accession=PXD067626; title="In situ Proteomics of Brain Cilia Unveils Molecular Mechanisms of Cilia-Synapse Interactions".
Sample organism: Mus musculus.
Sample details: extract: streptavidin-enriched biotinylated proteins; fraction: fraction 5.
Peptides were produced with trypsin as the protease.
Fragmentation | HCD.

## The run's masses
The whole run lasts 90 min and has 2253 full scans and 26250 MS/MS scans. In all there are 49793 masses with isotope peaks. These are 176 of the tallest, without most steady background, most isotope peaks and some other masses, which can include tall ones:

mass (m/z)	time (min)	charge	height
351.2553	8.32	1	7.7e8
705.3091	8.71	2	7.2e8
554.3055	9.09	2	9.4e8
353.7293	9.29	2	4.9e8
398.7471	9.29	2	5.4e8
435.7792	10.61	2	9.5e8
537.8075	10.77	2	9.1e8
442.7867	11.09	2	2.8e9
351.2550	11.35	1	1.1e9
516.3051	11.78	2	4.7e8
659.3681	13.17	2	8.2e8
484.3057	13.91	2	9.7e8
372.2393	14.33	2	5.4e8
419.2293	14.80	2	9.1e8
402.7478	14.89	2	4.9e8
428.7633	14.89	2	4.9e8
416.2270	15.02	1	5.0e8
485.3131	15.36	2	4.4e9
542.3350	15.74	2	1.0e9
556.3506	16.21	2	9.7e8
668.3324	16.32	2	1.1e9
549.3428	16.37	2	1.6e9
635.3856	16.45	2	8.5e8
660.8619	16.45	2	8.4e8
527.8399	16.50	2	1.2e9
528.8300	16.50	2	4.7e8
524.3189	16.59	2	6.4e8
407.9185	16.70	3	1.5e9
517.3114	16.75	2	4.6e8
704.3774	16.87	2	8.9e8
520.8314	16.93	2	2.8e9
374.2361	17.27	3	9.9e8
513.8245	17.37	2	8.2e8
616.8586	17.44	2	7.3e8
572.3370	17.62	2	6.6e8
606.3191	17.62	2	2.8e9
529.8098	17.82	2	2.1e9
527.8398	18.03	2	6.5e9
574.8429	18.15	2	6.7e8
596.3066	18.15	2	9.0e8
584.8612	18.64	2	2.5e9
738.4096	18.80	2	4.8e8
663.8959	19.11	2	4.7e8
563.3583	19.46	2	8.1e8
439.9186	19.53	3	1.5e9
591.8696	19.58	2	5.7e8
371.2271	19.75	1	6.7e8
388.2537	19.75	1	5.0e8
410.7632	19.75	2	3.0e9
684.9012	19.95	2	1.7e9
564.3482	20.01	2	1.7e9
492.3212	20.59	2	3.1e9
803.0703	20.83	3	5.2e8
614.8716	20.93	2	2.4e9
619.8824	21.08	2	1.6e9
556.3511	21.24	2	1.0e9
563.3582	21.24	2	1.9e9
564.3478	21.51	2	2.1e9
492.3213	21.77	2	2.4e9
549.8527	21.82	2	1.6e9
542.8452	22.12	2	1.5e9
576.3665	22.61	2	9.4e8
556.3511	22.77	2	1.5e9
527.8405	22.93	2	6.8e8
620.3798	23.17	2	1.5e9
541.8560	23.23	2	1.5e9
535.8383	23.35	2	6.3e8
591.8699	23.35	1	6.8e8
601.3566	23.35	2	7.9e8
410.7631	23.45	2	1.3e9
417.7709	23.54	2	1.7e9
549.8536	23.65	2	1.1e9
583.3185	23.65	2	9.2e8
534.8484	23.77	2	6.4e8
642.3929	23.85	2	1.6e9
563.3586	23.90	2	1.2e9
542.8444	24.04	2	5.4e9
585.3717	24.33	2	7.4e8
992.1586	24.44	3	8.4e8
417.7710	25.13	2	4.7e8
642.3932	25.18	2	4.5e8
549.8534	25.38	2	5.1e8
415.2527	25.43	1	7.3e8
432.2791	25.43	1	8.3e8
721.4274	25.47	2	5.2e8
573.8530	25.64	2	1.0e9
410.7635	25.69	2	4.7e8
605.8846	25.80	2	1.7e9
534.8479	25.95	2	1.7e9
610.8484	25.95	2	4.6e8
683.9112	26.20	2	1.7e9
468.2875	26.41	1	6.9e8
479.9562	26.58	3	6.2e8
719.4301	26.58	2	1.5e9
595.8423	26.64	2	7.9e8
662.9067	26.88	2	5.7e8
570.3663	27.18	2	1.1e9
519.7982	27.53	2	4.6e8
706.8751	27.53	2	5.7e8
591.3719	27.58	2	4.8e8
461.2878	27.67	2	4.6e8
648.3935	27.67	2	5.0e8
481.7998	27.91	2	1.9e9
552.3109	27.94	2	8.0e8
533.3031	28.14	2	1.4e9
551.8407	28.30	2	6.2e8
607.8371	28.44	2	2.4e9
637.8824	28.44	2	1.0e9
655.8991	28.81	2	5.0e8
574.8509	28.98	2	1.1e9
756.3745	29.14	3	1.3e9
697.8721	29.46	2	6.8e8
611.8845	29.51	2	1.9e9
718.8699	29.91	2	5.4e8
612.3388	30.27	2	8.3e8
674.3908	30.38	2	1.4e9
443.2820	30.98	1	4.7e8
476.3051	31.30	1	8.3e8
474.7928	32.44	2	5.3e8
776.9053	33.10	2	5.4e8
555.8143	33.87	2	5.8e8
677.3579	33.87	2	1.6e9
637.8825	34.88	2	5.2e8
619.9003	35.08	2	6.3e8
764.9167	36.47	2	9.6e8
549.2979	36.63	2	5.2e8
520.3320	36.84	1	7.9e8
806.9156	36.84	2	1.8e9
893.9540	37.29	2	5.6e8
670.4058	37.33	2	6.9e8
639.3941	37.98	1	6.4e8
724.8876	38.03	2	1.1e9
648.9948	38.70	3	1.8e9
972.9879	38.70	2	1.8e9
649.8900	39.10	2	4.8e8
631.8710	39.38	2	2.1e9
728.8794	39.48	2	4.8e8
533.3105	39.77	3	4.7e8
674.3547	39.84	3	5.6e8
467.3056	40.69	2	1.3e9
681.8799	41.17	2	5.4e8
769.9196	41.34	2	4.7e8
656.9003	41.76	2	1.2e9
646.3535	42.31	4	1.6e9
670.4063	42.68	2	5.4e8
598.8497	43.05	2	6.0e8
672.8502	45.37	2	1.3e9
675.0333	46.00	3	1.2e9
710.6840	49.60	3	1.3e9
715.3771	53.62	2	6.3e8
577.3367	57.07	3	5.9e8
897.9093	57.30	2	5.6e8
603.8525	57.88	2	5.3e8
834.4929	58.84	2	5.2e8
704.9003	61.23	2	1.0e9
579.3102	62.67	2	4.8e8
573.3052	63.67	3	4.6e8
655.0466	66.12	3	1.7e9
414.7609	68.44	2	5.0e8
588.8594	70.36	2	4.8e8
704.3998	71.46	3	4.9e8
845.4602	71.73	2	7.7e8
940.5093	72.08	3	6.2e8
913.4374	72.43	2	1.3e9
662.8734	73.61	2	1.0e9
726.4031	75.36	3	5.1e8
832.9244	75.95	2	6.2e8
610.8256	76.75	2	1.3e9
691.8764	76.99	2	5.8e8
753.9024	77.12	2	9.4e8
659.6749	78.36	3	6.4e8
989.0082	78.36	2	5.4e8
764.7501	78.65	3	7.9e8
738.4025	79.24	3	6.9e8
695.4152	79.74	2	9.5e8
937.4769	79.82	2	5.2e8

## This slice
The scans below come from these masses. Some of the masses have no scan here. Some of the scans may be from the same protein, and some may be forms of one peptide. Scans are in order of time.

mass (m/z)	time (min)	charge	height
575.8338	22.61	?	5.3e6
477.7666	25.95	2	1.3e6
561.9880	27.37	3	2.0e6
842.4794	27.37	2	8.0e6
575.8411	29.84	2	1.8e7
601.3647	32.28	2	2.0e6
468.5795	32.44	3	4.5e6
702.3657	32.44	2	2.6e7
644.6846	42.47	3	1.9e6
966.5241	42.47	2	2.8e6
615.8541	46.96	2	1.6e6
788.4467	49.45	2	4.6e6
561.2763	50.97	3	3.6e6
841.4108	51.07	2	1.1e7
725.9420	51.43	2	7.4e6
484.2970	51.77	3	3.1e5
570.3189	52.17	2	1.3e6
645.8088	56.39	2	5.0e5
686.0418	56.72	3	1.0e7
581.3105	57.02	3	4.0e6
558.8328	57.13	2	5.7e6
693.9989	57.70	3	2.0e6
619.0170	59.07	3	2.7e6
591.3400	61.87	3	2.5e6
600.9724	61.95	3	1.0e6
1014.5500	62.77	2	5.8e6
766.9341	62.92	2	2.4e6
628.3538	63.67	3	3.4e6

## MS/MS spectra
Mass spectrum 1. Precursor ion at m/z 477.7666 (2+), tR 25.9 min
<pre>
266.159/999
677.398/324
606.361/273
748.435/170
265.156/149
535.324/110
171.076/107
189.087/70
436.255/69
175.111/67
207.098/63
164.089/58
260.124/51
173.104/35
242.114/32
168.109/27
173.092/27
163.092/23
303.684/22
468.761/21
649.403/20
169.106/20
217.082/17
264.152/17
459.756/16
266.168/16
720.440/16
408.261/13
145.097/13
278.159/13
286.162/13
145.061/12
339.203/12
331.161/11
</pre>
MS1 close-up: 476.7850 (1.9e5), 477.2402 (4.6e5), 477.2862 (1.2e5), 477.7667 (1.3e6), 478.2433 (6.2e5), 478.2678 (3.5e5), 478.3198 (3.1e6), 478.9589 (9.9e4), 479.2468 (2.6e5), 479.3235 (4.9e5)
Identified fragments: y2 +TS (207.098), b1 +(+304.21)-M (436.255), b2 +V (535.324), b3 +A (606.361), b4 +A (677.398), b5 +A (748.435), y2-H2O (189.087), y3-H2O (260.124), y4-H2O (331.161), a1 (408.261), a4 (649.403), a5 (720.440), precursor-H2O 2+ (468.761), AT-CO internal (145.097), AT internal (173.092)
Best hit: (+304.21)-MVAAATS (confidence 98%)
From: Talin-2 (Tln2, Q71LX4)

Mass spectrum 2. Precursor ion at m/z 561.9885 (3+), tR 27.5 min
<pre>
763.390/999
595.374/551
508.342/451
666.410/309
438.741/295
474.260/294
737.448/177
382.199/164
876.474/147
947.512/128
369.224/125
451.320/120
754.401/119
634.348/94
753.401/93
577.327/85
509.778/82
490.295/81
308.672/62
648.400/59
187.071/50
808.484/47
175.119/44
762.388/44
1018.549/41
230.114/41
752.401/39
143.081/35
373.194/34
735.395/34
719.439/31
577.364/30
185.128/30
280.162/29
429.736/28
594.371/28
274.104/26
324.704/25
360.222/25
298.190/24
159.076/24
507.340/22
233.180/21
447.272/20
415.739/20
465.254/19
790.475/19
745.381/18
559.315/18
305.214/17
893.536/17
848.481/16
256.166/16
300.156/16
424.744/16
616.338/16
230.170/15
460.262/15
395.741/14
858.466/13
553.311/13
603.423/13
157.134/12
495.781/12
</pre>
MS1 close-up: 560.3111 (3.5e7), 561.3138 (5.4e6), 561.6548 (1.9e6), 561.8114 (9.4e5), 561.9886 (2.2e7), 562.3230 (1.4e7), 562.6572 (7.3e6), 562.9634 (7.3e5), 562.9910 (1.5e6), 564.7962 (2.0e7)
Identified fragments: y1 +K(+304.21) (451.320), y2 +G (508.342), y3 +S (595.374), y3 2+ (298.190), y4 +A (666.410), y5 +A (737.448), y5 2+ (369.224), y6 +A (808.484), b2 +(+304.21)-GQ (490.295), b3 +S (577.327), b4 +G (634.348), b5 +E (763.390), b6 +L (876.474), b7 +A (947.512), b8 +A (1018.549), y3-H2O (577.364), y4-H2O (648.400), y4-H2O 2+ (324.704), y5-H2O (719.439), y5-H2O 2+ (360.222), y6-H2O (790.475), y6-H2O 2+ (395.741), b3-H2O (559.315), b4-H2O (616.338), b5-H2O (745.381), b6-H2O (858.466), a5 (735.395), a6 (848.481), AA internal (143.081), LA-CO internal (157.134), AS internal (159.076), LA internal (185.128), GE internal (187.071), AAS internal (230.114), LAA internal (256.166), SGE internal (274.104), GEL internal (300.156), whole tag (305.214)
Best hit: (+304.21)-GQSGELAAASGK(+304.21) (confidence 99%)
From: Talin-2 (Tln2, Q71LX4)

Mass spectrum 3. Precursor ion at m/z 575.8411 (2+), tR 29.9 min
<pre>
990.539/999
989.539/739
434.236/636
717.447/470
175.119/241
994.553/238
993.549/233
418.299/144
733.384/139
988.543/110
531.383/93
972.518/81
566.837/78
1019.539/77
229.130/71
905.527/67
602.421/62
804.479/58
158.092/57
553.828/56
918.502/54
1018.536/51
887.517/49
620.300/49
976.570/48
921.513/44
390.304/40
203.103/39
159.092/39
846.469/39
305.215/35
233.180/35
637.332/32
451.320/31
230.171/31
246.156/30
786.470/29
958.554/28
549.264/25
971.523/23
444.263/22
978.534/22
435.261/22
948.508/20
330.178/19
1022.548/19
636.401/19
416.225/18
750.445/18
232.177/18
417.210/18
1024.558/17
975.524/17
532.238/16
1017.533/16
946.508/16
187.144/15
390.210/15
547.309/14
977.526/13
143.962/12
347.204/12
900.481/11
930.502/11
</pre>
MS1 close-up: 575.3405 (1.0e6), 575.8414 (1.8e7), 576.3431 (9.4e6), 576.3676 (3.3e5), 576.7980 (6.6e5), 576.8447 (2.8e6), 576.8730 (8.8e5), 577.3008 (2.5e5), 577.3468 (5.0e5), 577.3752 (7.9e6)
Identified fragments: y1 +R (175.119), y2 +A (246.156), y3 +T (347.204), y4 +S (434.236), y5 +D (549.264), y6 +A (620.300), y7 +L (733.384), b1 +(+304.21)-L (418.299), b2 +L (531.383), b3 +A (602.421), b4 +D (717.447), b5 +S (804.479), b6 +T (905.527), b7 +A (976.570), y1-NH3 (158.092), y2-NH3 (229.130), y3-NH3 (330.178), y4-H2O (416.225), y4-NH3 (417.210), y5-NH3 (532.238), b5-H2O (786.470), b6-H2O (887.517), b7-H2O (958.554), a1 (390.304), precursor-H2O 2+ (566.837), whole tag (305.215)
Best hit: (+304.21)-LLADSTAR (confidence 99%)
From: Talin-2 (Tln2, Q71LX4)

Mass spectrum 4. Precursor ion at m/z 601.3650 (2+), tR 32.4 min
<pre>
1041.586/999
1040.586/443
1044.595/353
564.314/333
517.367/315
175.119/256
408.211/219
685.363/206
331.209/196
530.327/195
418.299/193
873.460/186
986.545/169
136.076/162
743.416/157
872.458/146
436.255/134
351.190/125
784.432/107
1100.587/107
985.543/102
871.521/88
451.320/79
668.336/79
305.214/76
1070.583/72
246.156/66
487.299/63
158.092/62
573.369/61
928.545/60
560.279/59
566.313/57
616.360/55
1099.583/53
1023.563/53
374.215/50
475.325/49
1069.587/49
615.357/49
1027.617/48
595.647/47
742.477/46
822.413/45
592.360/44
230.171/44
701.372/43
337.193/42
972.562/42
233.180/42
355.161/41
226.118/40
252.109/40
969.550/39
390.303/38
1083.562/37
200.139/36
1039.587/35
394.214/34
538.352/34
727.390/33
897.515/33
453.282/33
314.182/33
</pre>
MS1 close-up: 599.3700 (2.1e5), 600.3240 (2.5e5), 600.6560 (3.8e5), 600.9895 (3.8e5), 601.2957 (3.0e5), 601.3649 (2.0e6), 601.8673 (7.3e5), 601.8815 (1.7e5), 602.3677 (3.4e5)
Identified fragments: y1 +R (175.119), y3 +GV (331.209), y6 +PQE (685.363), y7 +V (784.432), b1 +(+304.21)-L (418.299), b2 +V (517.367), b4 +PQ (742.477), b5 +E (871.521), b6 +G (928.545), b7 +V (1027.617), y1-NH3 (158.092), y3-NH3 (314.182), y6-NH3 (668.336), a1 (390.303), precursor-H2O 2+ (592.360), PQE internal (355.161), whole tag (305.214)
Best hit: (+304.21)-LVPQEGVR (confidence 98%)
From: FHF complex subunit HOOK-interacting protein 1B (Fhip1b, Q3U2I3)

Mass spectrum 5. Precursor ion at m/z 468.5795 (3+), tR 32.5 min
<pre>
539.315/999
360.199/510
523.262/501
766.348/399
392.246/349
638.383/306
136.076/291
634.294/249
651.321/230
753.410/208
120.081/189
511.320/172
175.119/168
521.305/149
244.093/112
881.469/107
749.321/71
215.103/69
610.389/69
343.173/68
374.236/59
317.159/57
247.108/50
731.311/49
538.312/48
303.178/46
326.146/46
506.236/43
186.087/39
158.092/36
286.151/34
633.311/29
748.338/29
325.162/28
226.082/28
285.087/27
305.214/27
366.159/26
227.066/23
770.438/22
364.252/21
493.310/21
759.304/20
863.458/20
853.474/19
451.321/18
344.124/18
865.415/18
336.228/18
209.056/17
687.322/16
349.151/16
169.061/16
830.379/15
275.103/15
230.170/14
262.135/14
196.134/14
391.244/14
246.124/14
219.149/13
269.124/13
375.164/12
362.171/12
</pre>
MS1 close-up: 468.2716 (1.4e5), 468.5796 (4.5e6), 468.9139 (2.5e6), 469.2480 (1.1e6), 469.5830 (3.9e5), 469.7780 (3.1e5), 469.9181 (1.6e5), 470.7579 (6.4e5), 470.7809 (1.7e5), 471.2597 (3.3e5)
Identified fragments: y1 +R (175.119), y2 +Q (303.178), y3 +G (360.199), y4 +Y (523.262), y4 2+ (262.135), y5 +Q (651.321), y6 +D (766.348), y7 +V (865.415), b1 +(+304.21)-S (392.246), b2 +F (539.315), b3 +V (638.383), b4 +D (753.410), b5 +Q (881.469), y1-NH3 (158.092), y2-NH3 (286.151), y3-NH3 (343.173), y4-NH3 (506.236), y5-NH3 (634.294), y6-H2O (748.338), y6-NH3 (749.321), y6-NH3 2+ (375.164), b2-H2O (521.305), b5-H2O (863.458), a1 (364.252), a2 (511.320), a3 (610.389), a5 (853.474), GQ internal (186.087), VD internal (215.103), DQ internal (244.093), QYG internal (349.151), FVD internal (362.171), F immonium (120.081), Y immonium (136.076), whole tag (305.214)
Best hit: (+304.21)-SFVDQYGQR (confidence 99%)
From: Calbindin (Calb1, P12658)

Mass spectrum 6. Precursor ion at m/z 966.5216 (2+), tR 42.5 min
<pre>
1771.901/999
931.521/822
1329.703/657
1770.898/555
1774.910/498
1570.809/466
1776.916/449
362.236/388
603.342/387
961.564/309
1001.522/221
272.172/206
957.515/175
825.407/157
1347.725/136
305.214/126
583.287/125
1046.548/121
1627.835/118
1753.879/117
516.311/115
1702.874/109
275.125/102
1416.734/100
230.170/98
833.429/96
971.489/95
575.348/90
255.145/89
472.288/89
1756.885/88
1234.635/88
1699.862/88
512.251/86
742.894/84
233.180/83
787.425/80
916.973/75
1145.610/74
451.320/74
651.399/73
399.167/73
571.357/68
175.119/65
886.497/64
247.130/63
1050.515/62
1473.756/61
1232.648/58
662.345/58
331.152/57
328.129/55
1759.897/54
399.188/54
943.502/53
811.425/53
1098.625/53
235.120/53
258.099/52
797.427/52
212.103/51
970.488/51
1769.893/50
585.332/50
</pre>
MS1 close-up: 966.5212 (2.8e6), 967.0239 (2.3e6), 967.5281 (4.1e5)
Identified fragments: y1 +R (175.119), y2 +P (272.172), y4 +TV (472.288), y5 +V (571.357), y9 (931.521), y10 +D (1046.548), y11 +V (1145.610), y12 +S (1232.648), y13 +P (1329.703), y14 +S (1416.734), y15 +G (1473.756), y16 +P (1570.809), b1 +(+304.21)-G (362.236), b3 +PG (516.311), b4 +S (603.342), b6 +PS (787.425), b7 +V (886.497), b8 +D (1001.522), y2-NH3 (255.145), b4-H2O (585.332), a4 (575.348), precursor-H2O 2+ (957.515), PSVD internal (399.188), whole tag (305.214)
Best hit: (+304.21)-GPGSPSVDSSSVVTVPR (confidence 99%)
From: FHF complex subunit HOOK-interacting protein 1B (Fhip1b, Q3U2I3)

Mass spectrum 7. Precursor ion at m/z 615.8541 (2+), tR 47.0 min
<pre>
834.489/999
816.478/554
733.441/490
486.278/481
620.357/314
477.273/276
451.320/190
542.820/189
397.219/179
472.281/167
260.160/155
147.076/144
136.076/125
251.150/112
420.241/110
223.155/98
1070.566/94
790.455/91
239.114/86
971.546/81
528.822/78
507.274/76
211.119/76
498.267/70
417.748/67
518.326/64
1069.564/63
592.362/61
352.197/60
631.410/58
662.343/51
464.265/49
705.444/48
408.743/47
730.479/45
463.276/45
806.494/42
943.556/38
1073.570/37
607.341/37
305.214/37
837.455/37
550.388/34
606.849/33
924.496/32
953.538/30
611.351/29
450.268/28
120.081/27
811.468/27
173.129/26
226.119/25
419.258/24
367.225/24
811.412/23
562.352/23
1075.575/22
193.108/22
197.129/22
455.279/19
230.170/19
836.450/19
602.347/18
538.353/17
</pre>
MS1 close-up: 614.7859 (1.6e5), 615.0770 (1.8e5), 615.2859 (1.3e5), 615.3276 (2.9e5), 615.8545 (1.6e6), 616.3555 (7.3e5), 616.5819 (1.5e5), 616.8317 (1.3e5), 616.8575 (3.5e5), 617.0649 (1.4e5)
Identified fragments: y1 +Q (147.076), y2 +I (260.160), y3 +H (397.219), y4 +T (498.267), y5 +L (611.351), y7 +SL (811.468), b1 +(+304.21)-D (420.241), b2 +S (507.274), b3 +L (620.357), b4 +L (733.441), b5 +T (834.489), b6 +H (971.546), b6 2+ (486.278), b7 2+ +I (542.820), b3-H2O (602.347), b5-H2O (816.478), b6-H2O (953.538), b6-H2O 2+ (477.273), a3 (592.362), a4 (705.444), a5 (806.494), a6 (943.556), precursor-H2O 2+ (606.849), precursor-NH3 2+ (607.341), TH-CO internal (211.119), HI-CO internal (223.155), TH internal (239.114), HI internal (251.150), LTH internal (352.197), whole tag (305.214)
Best hit: (+304.21)-DSLLTHIQ (confidence 99%)
From: Transportin-3 (Tnpo3, Q6P2B1)

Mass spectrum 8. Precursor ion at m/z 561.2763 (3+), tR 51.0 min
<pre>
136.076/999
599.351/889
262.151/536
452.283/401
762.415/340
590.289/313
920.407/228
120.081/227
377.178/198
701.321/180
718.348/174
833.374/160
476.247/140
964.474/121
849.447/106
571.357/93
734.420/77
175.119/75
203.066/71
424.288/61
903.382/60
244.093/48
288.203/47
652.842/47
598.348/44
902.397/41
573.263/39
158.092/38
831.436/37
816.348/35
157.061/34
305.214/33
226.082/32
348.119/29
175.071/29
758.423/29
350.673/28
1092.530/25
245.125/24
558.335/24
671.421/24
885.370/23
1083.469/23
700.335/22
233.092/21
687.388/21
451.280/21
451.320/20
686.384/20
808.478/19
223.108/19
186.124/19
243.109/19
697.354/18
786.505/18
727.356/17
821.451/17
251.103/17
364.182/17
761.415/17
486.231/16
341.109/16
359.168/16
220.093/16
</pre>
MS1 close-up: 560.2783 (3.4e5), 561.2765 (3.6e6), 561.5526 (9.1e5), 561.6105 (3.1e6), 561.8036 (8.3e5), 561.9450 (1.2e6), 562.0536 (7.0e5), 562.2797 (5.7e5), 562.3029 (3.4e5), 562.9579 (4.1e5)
Identified fragments: y1 +R (175.119), y2 +S (262.151), y3 +D (377.178), y4 +V (476.247), y5 +N (590.289), y6 +Q (718.348), y7 +D (833.374), y8 +S (920.407), y9 +Y (1083.469), b1 +(+304.21)-F (452.283), b2 +F (599.351), b3 +Y (762.415), b4 +S (849.447), b5 +D (964.474), b6 +Q (1092.530), y1-NH3 (158.092), y2-NH3 (245.125), y3-H2O (359.168), y5-NH3 (573.263), y6-H2O (700.335), y6-NH3 (701.321), y6-H2O 2+ (350.673), y7-NH3 (816.348), y8-H2O (902.397), y8-NH3 (903.382), b4-H2O (831.436), a1 (424.288), a2 (571.357), a3 (734.420), a4 (821.451), SD-CO internal (175.071), SD internal (203.066), YS-CO internal (223.108), YS-H2O internal (233.092), QN internal (243.109), DQ internal (244.093), YS internal (251.103), F immonium (120.081), Y immonium (136.076), whole tag (305.214)
Best hit: (+304.21)-FFYSDQNVDSR (confidence 99%)
From: Talin-2 (Tln2, Q71LX4) (or a close relative)

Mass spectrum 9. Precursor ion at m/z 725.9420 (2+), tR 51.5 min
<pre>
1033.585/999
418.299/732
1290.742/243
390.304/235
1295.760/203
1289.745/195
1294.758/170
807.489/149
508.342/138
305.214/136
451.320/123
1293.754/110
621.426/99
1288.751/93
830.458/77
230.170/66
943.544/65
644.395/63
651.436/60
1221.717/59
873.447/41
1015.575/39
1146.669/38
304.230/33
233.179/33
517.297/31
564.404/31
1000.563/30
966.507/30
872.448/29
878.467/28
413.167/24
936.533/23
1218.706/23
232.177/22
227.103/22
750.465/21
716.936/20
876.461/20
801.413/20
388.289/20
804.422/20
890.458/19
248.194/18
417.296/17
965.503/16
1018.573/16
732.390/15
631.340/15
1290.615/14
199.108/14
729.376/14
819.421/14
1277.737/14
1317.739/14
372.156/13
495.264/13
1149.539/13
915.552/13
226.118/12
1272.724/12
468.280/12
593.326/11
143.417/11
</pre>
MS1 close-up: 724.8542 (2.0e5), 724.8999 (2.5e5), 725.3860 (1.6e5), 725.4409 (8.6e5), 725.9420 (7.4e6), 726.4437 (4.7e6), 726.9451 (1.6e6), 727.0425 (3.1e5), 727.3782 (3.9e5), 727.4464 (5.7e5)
Identified fragments: y1 +K(+304.21) (451.320), y2 +G (508.342), y3 +L (621.426), y4 +E (750.465), y5 +G (807.489), y6 +E (936.533), y7 +P (1033.585), y7 2+ (517.297), b1 +(+304.21)-L (418.299), b3 +PE (644.395), b5 +GE (830.458), b6 +L (943.544), b7 +G (1000.563), y7-H2O (1015.575), a1 (390.304), a6 (915.552), precursor-H2O 2+ (716.936), PE-CO internal (199.108), PE internal (227.103), PEGE internal (413.167), whole tag (305.214)
Best hit: (+304.21)-LPEGELGK(+304.21) (confidence 99%)
From: Eukaryotic translation initiation factor 5A-2 (Eif5a2, Q8BGY2)

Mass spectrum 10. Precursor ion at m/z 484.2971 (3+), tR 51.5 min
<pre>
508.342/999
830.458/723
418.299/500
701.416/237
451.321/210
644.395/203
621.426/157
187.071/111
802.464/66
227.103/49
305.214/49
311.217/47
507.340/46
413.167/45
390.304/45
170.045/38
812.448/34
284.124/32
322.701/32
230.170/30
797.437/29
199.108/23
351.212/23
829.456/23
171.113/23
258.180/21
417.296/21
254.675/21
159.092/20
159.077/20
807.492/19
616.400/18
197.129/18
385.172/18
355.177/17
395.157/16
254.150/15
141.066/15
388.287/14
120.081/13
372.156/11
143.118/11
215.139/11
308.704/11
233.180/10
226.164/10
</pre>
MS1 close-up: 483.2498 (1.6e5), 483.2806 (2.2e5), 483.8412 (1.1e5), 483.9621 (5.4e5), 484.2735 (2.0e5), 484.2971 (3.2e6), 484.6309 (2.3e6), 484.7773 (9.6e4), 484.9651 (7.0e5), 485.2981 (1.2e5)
The same neutral mass as scan 9, in a different charge state and at about the same time. Recurring here: scan 9's b1, b3, b5, y1, y2, y3 and y5.
Identified fragments: y1 +K(+304.21) (451.321), y1 2+ (226.164), y2 +G (508.342), y2 2+ (254.675), y3 +L (621.426), y3 2+ (311.217), y5 +GE (807.492), b1 +(+304.21)-L (418.299), b3 +PE (644.395), b4 +G (701.416), b5 +E (830.458), b5-H2O (812.448), a1 (390.304), a3 (616.400), a5 (802.464), LG-CO internal (143.118), EG-CO internal (159.077), LG internal (171.113), EG internal (187.071), PE-CO internal (199.108), PE internal (227.103), PEG internal (284.124), PEGE internal (413.167), whole tag (305.214)
Best hit: (+304.21)-LPEGELGK(+304.21) (confidence 99%)
From: Eukaryotic translation initiation factor 5A-2 (Eif5a2, Q8BGY2)

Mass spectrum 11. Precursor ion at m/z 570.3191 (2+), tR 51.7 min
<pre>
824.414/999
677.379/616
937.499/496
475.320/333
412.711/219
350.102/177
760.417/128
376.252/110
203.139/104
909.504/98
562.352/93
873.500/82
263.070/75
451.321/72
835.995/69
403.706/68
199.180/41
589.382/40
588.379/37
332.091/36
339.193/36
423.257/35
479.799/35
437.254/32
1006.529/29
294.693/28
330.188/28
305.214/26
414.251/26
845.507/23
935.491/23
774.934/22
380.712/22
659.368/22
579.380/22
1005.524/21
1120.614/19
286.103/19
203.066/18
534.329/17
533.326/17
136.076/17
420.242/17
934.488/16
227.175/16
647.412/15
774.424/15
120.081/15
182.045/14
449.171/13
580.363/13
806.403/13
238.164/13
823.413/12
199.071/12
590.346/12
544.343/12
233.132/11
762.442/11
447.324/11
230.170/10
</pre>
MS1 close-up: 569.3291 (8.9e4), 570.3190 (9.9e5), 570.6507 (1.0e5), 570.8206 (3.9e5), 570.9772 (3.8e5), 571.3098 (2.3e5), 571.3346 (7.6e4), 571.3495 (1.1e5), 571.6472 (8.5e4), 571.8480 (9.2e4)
Identified fragments: y2 +IA (203.139), b1 +(+304.21)-A (376.252), b2 +V (475.320), b3 +S (562.352), b4 +D (677.379), b5 +M(+15.99) (824.414), b6 +L (937.499), b3-H2O (544.343), b4-H2O (659.368), b5-CH4SO (760.417), b5-H2O (806.403), b6-CH4SO (873.500), a2 (447.324), a6 (909.504), LI-CO internal (199.180), SD internal (203.066), LI internal (227.175), DM(+15.99) internal (263.070), SDM(+15.99)-H2O internal (332.091), SDM(+15.99) internal (350.102), VSDM(+15.99) internal (449.171), whole tag (305.214)
Best hit: (+304.21)-AVSDM(+15.99)LIA (confidence 99%)
From: Talin-2 (Tln2, Q71LX4)

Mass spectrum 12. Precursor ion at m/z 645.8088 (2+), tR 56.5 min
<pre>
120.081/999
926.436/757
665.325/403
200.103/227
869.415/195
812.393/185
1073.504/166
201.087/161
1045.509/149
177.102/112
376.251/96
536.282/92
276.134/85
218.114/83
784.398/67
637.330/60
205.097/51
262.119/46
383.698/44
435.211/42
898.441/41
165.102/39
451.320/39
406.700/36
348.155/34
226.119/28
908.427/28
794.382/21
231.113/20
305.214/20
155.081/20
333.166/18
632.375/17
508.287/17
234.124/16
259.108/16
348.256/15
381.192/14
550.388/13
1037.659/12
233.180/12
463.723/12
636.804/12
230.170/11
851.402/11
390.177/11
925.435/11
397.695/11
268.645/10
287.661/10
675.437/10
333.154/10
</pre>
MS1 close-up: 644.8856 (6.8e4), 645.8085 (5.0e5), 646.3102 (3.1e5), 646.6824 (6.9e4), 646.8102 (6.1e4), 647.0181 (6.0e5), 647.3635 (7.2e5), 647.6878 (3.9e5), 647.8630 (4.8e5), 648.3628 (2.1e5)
Identified fragments: y2 +QA (218.114), b1 +(+304.21)-A (376.251), b2 +C(+57.02) (536.282), b3 +E (665.325), b4 +F (812.393), b5 +G (869.415), b6 +G (926.436), b7 +F (1073.504), y2-H2O (200.103), y2-NH3 (201.087), y3-NH3 (348.155), b4-H2O (794.382), b5-H2O (851.402), b6-H2O (908.427), a1 (348.256), a2 (508.287), a3 (637.330), a4 (784.398), a6 (898.441), a7 (1045.509), precursor-H2O 2+ (636.804), FG-CO internal (177.102), FG internal (205.097), FGG internal (262.119), FQ internal (276.134), GFQ internal (333.154), GGFQ internal (390.177), F immonium (120.081), whole tag (305.214)
Best hit: (+304.21)-AC(+57.02)EFGGFQA (confidence 99%)
From: Talin-2 (Tln2, Q71LX4)

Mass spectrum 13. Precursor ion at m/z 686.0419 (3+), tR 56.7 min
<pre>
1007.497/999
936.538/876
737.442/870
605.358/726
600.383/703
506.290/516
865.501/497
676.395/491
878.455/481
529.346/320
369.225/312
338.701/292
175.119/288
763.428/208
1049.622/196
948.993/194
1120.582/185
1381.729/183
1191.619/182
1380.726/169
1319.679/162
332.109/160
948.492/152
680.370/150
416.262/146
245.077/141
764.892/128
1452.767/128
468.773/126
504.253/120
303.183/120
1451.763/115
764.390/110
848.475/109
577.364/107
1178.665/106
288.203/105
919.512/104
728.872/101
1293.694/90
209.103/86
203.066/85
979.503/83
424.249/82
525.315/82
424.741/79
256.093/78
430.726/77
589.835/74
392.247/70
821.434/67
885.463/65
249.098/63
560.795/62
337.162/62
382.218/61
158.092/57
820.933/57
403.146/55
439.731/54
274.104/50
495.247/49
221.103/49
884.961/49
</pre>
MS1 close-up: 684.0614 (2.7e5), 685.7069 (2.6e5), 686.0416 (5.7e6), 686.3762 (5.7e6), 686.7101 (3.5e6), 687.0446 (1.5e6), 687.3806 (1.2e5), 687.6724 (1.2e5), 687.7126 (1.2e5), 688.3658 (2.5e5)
Identified fragments: y1 +R (175.119), y2 +L (288.203), y3 +Q (416.262), y4 +L (529.346), y5 +A (600.383), y6 +H (737.442), y6 2+ (369.225), y7 +Q (865.501), y8 +A (936.538), y8 2+ (468.773), y9 +I (1049.622), y9 2+ (525.315), y10 +E (1178.665), y10 2+ (589.835), y11 +D (1293.694), y12 +S (1380.726), y13 +A (1451.763), b1 +(+304.21)-S (392.247), b2 +N (506.290), b3 +V (605.358), b4 +A (676.395), b5 +S (763.428), b6 +D (878.455), b7 +E (1007.497), b8 +I (1120.582), b9 +A (1191.619), b10 +Q (1319.679), b11 2+ +H (728.872), b12 2+ +A (764.390), b13 2+ +L (820.933), b14 2+ +Q (884.961), y1-NH3 (158.092), y7-NH3 (848.475), y7-NH3 2+ (424.741), y8-NH3 (919.512), a3 (577.364), a7 (979.503), precursor-NH3 3+ (680.370), SD internal (203.066), HA internal (209.103), DE internal (245.077), ASD-H2O internal (256.093), ASD internal (274.104), SDE internal (332.109), AQH internal (337.162), ASDE internal (403.146), b12 2+ M+1 (764.892), b13 2+ M+1 (821.434), b14 2+ M+1 (885.463), y12 M+1 (1381.729), y13 M+1 (1452.767)
Best hit: (+304.21)-SNVASDEIAQHALQLR (confidence 99%)
From: Mitochondrial disaggregase (Clpb, Q60649)

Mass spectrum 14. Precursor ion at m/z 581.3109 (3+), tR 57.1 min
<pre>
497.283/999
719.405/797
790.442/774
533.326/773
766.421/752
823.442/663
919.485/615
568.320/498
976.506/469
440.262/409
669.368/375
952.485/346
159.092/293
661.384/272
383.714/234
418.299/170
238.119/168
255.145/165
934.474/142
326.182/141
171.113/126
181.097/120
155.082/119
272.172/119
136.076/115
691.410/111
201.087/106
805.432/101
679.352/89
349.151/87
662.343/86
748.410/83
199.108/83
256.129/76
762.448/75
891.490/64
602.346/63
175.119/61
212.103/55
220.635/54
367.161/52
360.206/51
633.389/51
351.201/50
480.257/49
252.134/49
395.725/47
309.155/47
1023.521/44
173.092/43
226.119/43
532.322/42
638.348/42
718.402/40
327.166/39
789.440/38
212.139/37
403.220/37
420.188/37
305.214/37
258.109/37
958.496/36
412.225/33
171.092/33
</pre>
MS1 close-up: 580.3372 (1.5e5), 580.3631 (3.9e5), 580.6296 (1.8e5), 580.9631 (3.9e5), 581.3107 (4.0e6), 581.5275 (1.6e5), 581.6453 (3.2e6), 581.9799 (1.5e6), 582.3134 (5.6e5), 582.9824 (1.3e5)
Identified fragments: y1 +R (175.119), y2 +P (272.172), y4 +PA (440.262), y4 2+ (220.635), y5 +G (497.283), y6 +A (568.320), y7 +T (669.368), y8 +P (766.421), y8 2+ (383.714), y9 +G (823.442), y9 2+ (412.225), y10 +E (952.485), y11 +A (1023.521), b1 +(+304.21)-L (418.299), b2 +D (533.326), b3 +W (719.405), b4 +A (790.442), b5 +E (919.485), b6 +G (976.506), y2-NH3 (255.145), y3-NH3 (326.182), y5-NH3 (480.257), y8-H2O (748.410), y9-H2O (805.432), y9-H2O 2+ (403.220), y10-H2O (934.474), b6-H2O (958.496), a3 (691.410), a4 (762.448), a5 (891.490), GP internal (155.082), PT-CO internal (171.113), TA internal (173.092), PT-H2O internal (181.097), PT internal (199.108), AE internal (201.087), AGP internal (226.119), GPT-H2O internal (238.119), GPT internal (256.129), AEG internal (258.109), GPTA internal (327.166), W immonium (159.092), whole tag (305.214)
Best hit: (+304.21)-LDWAEGPTAGPAPR (confidence 99%)
From: FHF complex subunit HOOK-interacting protein 1B (Fhip1b, Q3U2I3)

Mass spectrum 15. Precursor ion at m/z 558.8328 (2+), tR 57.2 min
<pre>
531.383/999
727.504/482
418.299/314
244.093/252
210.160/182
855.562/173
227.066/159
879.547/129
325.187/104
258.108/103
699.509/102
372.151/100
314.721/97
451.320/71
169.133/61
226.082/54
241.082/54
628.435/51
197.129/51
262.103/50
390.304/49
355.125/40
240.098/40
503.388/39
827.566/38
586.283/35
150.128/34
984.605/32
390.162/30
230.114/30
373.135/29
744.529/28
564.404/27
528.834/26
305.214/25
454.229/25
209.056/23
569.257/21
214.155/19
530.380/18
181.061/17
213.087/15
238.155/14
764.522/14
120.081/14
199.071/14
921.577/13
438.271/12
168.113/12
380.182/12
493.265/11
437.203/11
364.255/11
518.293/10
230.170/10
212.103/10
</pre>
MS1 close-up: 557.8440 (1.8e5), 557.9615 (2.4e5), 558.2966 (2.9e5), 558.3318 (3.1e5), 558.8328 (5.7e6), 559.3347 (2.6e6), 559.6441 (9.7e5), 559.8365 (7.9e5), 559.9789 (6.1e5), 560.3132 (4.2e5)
Identified fragments: y2 +EN (262.103), y3 +Q (390.162), y5 +PV (586.283), b1 +(+304.21)-L (418.299), b2 +L (531.383), b3 +P (628.435), b4 +V (727.504), b5 +Q (855.562), b6 +E (984.605), y2-H2O (244.093), y3-H2O (372.151), y3-NH3 (373.135), y5-NH3 (569.257), a1 (390.304), a2 (503.388), a4 (699.509), a5 (827.566), PV-CO internal (169.133), PV internal (197.129), QE-CO internal (230.114), QE-H2O internal (240.098), QE internal (258.108), PVQ internal (325.187), LPVQ internal (438.271), PVQE internal (454.229), whole tag (305.214)
Best hit: (+304.21)-LLPVQEN (confidence 99%)
From: Calbindin (Calb1, P12658) (or a close relative)

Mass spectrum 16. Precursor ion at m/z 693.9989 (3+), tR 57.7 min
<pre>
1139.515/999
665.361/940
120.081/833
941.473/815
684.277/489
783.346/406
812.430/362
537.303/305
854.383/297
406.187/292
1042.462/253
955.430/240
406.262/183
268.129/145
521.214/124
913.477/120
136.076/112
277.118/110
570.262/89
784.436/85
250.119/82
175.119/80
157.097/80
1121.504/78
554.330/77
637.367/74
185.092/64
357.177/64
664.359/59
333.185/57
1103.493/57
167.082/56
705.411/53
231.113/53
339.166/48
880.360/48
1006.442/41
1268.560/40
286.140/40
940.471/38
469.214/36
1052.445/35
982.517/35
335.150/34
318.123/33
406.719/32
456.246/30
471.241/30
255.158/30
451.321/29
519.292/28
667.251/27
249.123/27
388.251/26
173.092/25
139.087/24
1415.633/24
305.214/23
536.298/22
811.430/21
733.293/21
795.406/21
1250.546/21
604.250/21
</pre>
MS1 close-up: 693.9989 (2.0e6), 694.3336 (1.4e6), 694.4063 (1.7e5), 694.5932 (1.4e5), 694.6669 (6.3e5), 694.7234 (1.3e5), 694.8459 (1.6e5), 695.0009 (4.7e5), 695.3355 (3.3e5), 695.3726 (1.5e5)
Identified fragments: y1 +R (175.119), y2 +C(+57.02) (335.150), y3 +A (406.187), y4 +D (521.214), y5 +Y (684.277), y6 +V (783.346), y7 +A (854.383), y8 +T (955.430), y9 +S (1042.462), y10 +P (1139.515), y10 2+ (570.262), y11 +E (1268.560), y12 +F (1415.633), b1 +(+304.21)-T (406.262), b2 +M (537.303), b3 +Q (665.361), b4 +F (812.430), b5 +E (941.473), y2-NH3 (318.123), y5-NH3 (667.251), y8-H2O 2+ (469.214), y10-H2O (1121.504), y11-H2O (1250.546), b2-H2O (519.292), b4-NH3 (795.406), a3 (637.367), a4 (784.436), a5 (913.477), PS-CO internal (157.097), PS-H2O internal (167.082), TA internal (173.092), PS internal (185.092), FE-CO internal (249.123), PST-H2O internal (268.129), FE internal (277.118), PST internal (286.140), PSTA internal (357.177), PSTAV internal (456.246), F immonium (120.081), Y immonium (136.076), whole tag (305.214)
Best hit: (+304.21)-TMQFEPSTAVYDAC(+57.02)R (confidence 99%)
From: Talin-2 (Tln2, Q71LX4)

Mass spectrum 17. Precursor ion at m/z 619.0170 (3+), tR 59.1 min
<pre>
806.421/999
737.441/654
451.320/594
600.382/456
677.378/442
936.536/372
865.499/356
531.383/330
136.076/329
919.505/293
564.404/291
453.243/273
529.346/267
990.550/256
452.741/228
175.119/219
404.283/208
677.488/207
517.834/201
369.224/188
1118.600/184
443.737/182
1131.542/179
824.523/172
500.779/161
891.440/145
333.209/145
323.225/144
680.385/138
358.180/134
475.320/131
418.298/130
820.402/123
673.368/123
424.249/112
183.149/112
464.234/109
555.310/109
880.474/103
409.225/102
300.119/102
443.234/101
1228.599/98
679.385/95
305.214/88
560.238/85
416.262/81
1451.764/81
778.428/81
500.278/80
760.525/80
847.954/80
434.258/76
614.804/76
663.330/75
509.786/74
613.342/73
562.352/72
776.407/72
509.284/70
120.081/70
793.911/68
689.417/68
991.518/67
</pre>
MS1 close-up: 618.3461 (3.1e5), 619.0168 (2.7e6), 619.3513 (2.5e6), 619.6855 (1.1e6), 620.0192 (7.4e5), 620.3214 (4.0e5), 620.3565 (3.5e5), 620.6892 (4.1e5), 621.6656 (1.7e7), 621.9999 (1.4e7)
Relative to scan 13, this peptide measures about 201.07 Da lighter. Shared peaks include scan 13's y3, y4, y5, y6, y6 2+, y7, y8 and y13. Moved by the same mass: that scan's b3 to 404.283 (b1 here), b4 to 475.320 (b2 here), b5 to 562.352 (b3 here), b6 to 677.378 (b4 here), b7 to 806.421 (b5 here).
Identified fragments: y1 +R (175.119), y3 +QL (416.262), y4 +L (529.346), y5 +A (600.382), y6 +H (737.441), y6 2+ (369.224), y7 +Q (865.499), y8 +A (936.536), y13 (1451.764), b1 +(+304.21)-V (404.283), b2 +A (475.320), b3 +S (562.352), b4 +D (677.378), b5 +E (806.421), b6 +I (919.505), b7 +A (990.550), b8 +Q (1118.600), a5 (778.428), precursor-NH3 3+ (613.342), whole tag (305.214)
Best hit: (+304.21)-VASDEIAQHALQLR (confidence 99%)
From: Mitochondrial disaggregase (Clpb, Q60649)

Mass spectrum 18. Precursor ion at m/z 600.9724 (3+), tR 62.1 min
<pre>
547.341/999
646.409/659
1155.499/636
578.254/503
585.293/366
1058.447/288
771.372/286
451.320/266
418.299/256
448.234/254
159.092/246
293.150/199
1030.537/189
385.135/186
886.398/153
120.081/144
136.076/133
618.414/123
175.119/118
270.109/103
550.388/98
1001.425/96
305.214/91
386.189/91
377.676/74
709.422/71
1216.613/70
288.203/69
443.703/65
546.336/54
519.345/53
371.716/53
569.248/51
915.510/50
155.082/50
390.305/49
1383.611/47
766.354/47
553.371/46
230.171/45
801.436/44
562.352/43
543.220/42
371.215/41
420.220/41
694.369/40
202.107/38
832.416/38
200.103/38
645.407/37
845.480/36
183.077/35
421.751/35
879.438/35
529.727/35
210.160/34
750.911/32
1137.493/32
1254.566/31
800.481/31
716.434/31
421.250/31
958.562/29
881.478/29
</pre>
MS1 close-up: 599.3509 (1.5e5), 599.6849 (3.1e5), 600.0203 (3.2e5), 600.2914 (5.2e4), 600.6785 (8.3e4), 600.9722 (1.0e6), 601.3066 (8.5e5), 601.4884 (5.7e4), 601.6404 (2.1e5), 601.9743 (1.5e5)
Identified fragments: y1 +R (175.119), y2 +L (288.203), y3 +C(+57.02) (448.234), y4 +H (585.293), y4 2+ (293.150), y5 +W (771.372), y5 2+ (386.189), y6 +D (886.398), y6 2+ (443.703), y7 +D (1001.425), y8 +G (1058.447), y8 2+ (529.727), y9 +P (1155.499), y9 2+ (578.254), y10 +V (1254.566), y11 +E (1383.611), b1 +(+304.21)-I (418.299), b2 +E (547.341), b3 +V (646.409), b5 +PG (800.481), b6 +D (915.510), b7 +D (1030.537), b8 +W (1216.613), y5-NH3 2+ (377.676), y9-H2O (1137.493), y9-H2O 2+ (569.248), a1 (390.305), a2 (519.345), a3 (618.414), PG internal (155.082), PGD internal (270.109), PGDD internal (385.135), W immonium (159.092), whole tag (305.214)
Best hit: (+304.21)-IEVPGDDWHC(+57.02)LR (confidence 99%)
From: FHF complex subunit HOOK-interacting protein 1B (Fhip1b, Q3U2I3)

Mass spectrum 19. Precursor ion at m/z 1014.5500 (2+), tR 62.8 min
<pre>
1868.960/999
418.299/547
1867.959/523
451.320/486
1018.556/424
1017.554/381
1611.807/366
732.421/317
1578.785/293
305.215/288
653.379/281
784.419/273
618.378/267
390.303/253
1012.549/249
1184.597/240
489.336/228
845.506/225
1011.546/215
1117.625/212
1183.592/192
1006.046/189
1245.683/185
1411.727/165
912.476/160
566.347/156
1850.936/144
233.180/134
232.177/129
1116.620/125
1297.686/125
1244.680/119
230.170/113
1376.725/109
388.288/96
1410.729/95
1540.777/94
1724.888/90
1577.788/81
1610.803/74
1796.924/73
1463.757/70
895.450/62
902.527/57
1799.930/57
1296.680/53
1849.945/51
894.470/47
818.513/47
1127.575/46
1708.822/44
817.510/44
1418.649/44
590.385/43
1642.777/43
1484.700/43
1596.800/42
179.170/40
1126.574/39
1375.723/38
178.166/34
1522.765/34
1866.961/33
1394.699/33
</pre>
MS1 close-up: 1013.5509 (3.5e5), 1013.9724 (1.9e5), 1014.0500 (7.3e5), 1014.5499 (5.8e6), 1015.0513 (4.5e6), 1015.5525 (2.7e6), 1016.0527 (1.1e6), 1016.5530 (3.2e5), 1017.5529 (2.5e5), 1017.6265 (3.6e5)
Identified fragments: y1 +K(+304.21) (451.320), y2 +D (566.347), y3 +S (653.379), y4 +M (784.419), y5 +Q (912.476), y6 +V (1011.546), y7 +D (1126.574), y8 +G (1183.592), y9 +L (1296.680), y10 +N (1410.729), y12 +AE (1610.803), b1 +(+304.21)-I (418.299), b2 +A (489.336), b3 +E (618.378), b4 +N (732.421), b5 +L (845.506), b6 +G (902.527), b7 +D (1017.554), b8 +V (1116.620), b9 +Q (1244.680), b10 +M (1375.723), b12 +SD (1577.788), y5-H2O (894.470), y5-NH3 (895.450), a1 (390.303), a3 (590.385), a5 (817.510), precursor-NH3 2+ (1006.046), whole tag (305.215), y6 M+1 (1012.549), b7 M+1 (1018.556), y7 M+1 (1127.575), y8 M+1 (1184.597)
Best hit: (+304.21)-IAENLGDVQMSDK(+304.21) (confidence 99%)
From: Mitochondrial disaggregase (Clpb, Q60649)

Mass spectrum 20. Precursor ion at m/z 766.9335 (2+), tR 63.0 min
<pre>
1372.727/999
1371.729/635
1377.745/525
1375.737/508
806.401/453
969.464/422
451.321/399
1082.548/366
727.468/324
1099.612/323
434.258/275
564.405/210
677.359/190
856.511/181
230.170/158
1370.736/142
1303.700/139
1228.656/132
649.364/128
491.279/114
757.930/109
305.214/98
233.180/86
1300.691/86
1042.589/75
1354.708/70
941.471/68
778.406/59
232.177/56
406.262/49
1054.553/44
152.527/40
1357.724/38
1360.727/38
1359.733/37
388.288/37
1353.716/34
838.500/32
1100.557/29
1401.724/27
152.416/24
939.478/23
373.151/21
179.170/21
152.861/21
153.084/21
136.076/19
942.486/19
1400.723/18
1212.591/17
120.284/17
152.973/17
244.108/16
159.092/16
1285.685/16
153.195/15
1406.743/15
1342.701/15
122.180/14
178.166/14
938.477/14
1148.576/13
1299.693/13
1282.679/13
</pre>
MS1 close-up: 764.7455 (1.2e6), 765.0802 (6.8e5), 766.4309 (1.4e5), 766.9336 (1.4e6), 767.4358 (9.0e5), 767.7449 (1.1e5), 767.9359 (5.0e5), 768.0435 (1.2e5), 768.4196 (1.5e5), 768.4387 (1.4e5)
Identified fragments: y1 +K(+304.21) (451.321), y2 +L (564.405), y3 +Y (727.468), y4 +E (856.511), y5 +W (1042.589), y6 +G (1099.612), b1 +(+304.21)-E (434.258), b2 +G (491.279), b3 +W (677.359), b4 +E (806.401), b5 +Y (969.464), b6 +L (1082.548), y4-H2O (838.500), a1 (406.262), a3 (649.364), a4 (778.406), a5 (941.471), a6 (1054.553), precursor-H2O 2+ (757.930), GW internal (244.108), GWE internal (373.151), Y immonium (136.076), W immonium (159.092), whole tag (305.214)
Best hit: (+304.21)-EGWEYLK(+304.21) (confidence 99%)
From: MICOS complex subunit MIC13 (Micos13, Q8R404)

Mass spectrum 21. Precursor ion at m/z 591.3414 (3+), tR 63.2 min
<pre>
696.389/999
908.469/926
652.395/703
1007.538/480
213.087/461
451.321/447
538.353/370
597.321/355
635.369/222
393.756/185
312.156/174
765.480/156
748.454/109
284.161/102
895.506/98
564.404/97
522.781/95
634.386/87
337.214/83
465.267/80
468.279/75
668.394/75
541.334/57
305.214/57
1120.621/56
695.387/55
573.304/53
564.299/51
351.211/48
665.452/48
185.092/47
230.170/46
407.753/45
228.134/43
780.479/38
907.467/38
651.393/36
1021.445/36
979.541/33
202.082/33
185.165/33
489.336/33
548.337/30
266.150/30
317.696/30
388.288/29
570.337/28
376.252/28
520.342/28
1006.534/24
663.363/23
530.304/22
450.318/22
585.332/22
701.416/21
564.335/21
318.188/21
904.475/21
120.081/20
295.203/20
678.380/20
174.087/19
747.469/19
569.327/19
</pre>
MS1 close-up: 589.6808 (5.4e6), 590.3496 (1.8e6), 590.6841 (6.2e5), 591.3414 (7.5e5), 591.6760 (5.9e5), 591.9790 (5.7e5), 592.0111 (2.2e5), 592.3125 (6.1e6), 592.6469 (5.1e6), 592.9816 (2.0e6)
Identified fragments: y1 +K(+304.21) (451.321), y2 +S (538.353), y3 +N (652.395), y4 +I (765.480), b1 +(+304.21)-Y (468.279), b2 +E (597.321), b3 +V (696.389), b5 +PD (908.469), b6 +V (1007.538), b7 +I (1120.621), y2-H2O (520.342), y3-H2O (634.386), y3-NH3 (635.369), y3-H2O 2+ (317.696), y3-NH3 2+ (318.188), y4-H2O (747.469), y4-NH3 (748.454), y7-NH3 2+ (530.304), b3-H2O (678.380), a2 (569.327), a3 (668.394), a6 (979.541), NS-CO internal (174.087), PD-CO internal (185.092), NS internal (202.082), PD internal (213.087), IN internal (228.134), VPD internal (312.156), whole tag (305.214)
Best hit: (+304.21)-YEVPDVINSK(+304.21) (confidence 99%)
From: Isoform 2 of Neutral alpha-glucosidase C (Ganc, Q8BVW0-2) (or a close relative)

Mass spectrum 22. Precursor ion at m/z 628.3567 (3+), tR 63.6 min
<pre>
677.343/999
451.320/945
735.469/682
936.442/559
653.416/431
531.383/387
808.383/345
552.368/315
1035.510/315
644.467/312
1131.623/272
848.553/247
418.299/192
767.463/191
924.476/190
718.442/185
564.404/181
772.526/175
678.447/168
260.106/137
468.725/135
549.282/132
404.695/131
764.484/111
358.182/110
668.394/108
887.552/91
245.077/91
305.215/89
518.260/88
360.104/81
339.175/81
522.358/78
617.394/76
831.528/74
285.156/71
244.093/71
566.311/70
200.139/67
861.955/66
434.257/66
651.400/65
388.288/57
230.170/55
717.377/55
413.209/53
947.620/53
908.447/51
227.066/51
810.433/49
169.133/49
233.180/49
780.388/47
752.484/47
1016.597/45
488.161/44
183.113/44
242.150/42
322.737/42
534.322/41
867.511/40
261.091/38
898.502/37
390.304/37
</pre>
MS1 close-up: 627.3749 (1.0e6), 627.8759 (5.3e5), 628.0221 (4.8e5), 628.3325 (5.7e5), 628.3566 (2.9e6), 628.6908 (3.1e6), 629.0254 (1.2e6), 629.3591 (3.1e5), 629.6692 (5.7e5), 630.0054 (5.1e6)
Identified fragments: y1 +K(+304.21) (451.320), y2 +L (564.404), y3 +N (678.447), y4 +G (735.469), y5 +I (848.553), y6 +V (947.620), b1 +(+304.21)-E (434.257), b2 +D (549.282), b3 +Q (677.343), b4 +M (808.383), b5 +Q (936.442), b6 +V (1035.510), y4-NH3 (718.442), y5-NH3 (831.528), a4 (780.388), a5 (908.447), DQ internal (244.093), QM internal (260.106), IGN internal (285.156), whole tag (305.215)
Best hit: (+304.21)-EDQMQVIGNLK(+304.21) (confidence 99%)
From: Talin-2 (Tln2, Q71LX4)
Further peaks fit a co-eluting peptide: (+304.21)-IILQDEDVTTK(+304.21) (3+), giving b2 (531.383), y2 (552.368), b3 (644.467), y3 (653.416), y4 (752.484), b4 (772.526), y5 (867.511), b5 (887.552), b6 (1016.597), b7 (1131.623)

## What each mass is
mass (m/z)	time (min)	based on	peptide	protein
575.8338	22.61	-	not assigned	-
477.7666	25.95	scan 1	(+304.21)-MVAAATS	Tln2
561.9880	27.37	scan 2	(+304.21)-GQSGELAAASGK(+304.21)	Tln2
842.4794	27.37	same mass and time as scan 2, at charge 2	(+304.21)-GQSGELAAASGK(+304.21)	Tln2
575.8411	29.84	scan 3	(+304.21)-LLADSTAR	Tln2
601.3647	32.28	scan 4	(+304.21)-LVPQEGVR	Fhip1b
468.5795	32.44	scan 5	(+304.21)-SFVDQYGQR	Calb1
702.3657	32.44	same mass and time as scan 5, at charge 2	(+304.21)-SFVDQYGQR	Calb1
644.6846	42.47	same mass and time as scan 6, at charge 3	(+304.21)-GPGSPSVDSSSVVTVPR	Fhip1b
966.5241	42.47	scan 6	(+304.21)-GPGSPSVDSSSVVTVPR	Fhip1b
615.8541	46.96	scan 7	(+304.21)-DSLLTHIQ	Tnpo3
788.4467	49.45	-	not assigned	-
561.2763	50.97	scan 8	(+304.21)-FFYSDQNVDSR	Tln2 (or a close relative)
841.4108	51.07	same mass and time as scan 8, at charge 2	(+304.21)-FFYSDQNVDSR	Tln2 (or a close relative)
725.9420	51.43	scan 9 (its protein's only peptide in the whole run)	(+304.21)-LPEGELGK(+304.21)	Eif5a2 (rests on one peptide)
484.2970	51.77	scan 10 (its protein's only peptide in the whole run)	(+304.21)-LPEGELGK(+304.21)	Eif5a2 (rests on one peptide)
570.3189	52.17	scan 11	(+304.21)-AVSDM(+15.99)LIA	Tln2
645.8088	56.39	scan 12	(+304.21)-AC(+57.02)EFGGFQA	Tln2
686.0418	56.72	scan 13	(+304.21)-SNVASDEIAQHALQLR	Clpb
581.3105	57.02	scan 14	(+304.21)-LDWAEGPTAGPAPR	Fhip1b
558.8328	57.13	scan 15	(+304.21)-LLPVQEN	Calb1 (or a close relative)
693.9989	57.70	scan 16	(+304.21)-TMQFEPSTAVYDAC(+57.02)R	Tln2
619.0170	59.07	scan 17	(+304.21)-VASDEIAQHALQLR	Clpb
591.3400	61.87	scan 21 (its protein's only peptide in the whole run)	(+304.21)-YEVPDVINSK(+304.21)	Ganc (or a close relative) (rests on one peptide)
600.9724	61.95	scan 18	(+304.21)-IEVPGDDWHC(+57.02)LR	Fhip1b
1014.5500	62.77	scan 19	(+304.21)-IAENLGDVQMSDK(+304.21)	Clpb
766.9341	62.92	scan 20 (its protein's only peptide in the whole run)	(+304.21)-EGWEYLK(+304.21)	Micos13 (rests on one peptide)
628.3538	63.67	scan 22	(+304.21)-EDQMQVIGNLK(+304.21)	Tln2

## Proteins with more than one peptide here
- Scans 1, 2, 3, 8, 11, 12, 16 and 22: 8 peptides of Talin-2 (Tln2, Q71LX4). These scans cover residues 18-32, 199-209, 237-245, 866-873, 1265-1276, 1299-1309, 2123-2130 and 2311-2317 of its 2375 residues. 1 of the peptides could also come from a close relative.
- Scans 4, 6, 14 and 18: 4 peptides of FHF complex subunit HOOK-interacting protein 1B (Fhip1b, Q3U2I3). These scans cover residues 276-287, 479-495, 655-662 and 838-851 of its 975 residues.
- Scans 5 and 15: 2 peptides of Calbindin (Calb1, P12658). These scans cover residues 60-68 and 170-176 of its 261 residues. 1 of the peptides could also come from a close relative.
- Scans 13, 17 and 19: 3 peptides of Mitochondrial disaggregase (Clpb, Q60649). These scans cover residues 465-480 and 491-503 of its 677 residues.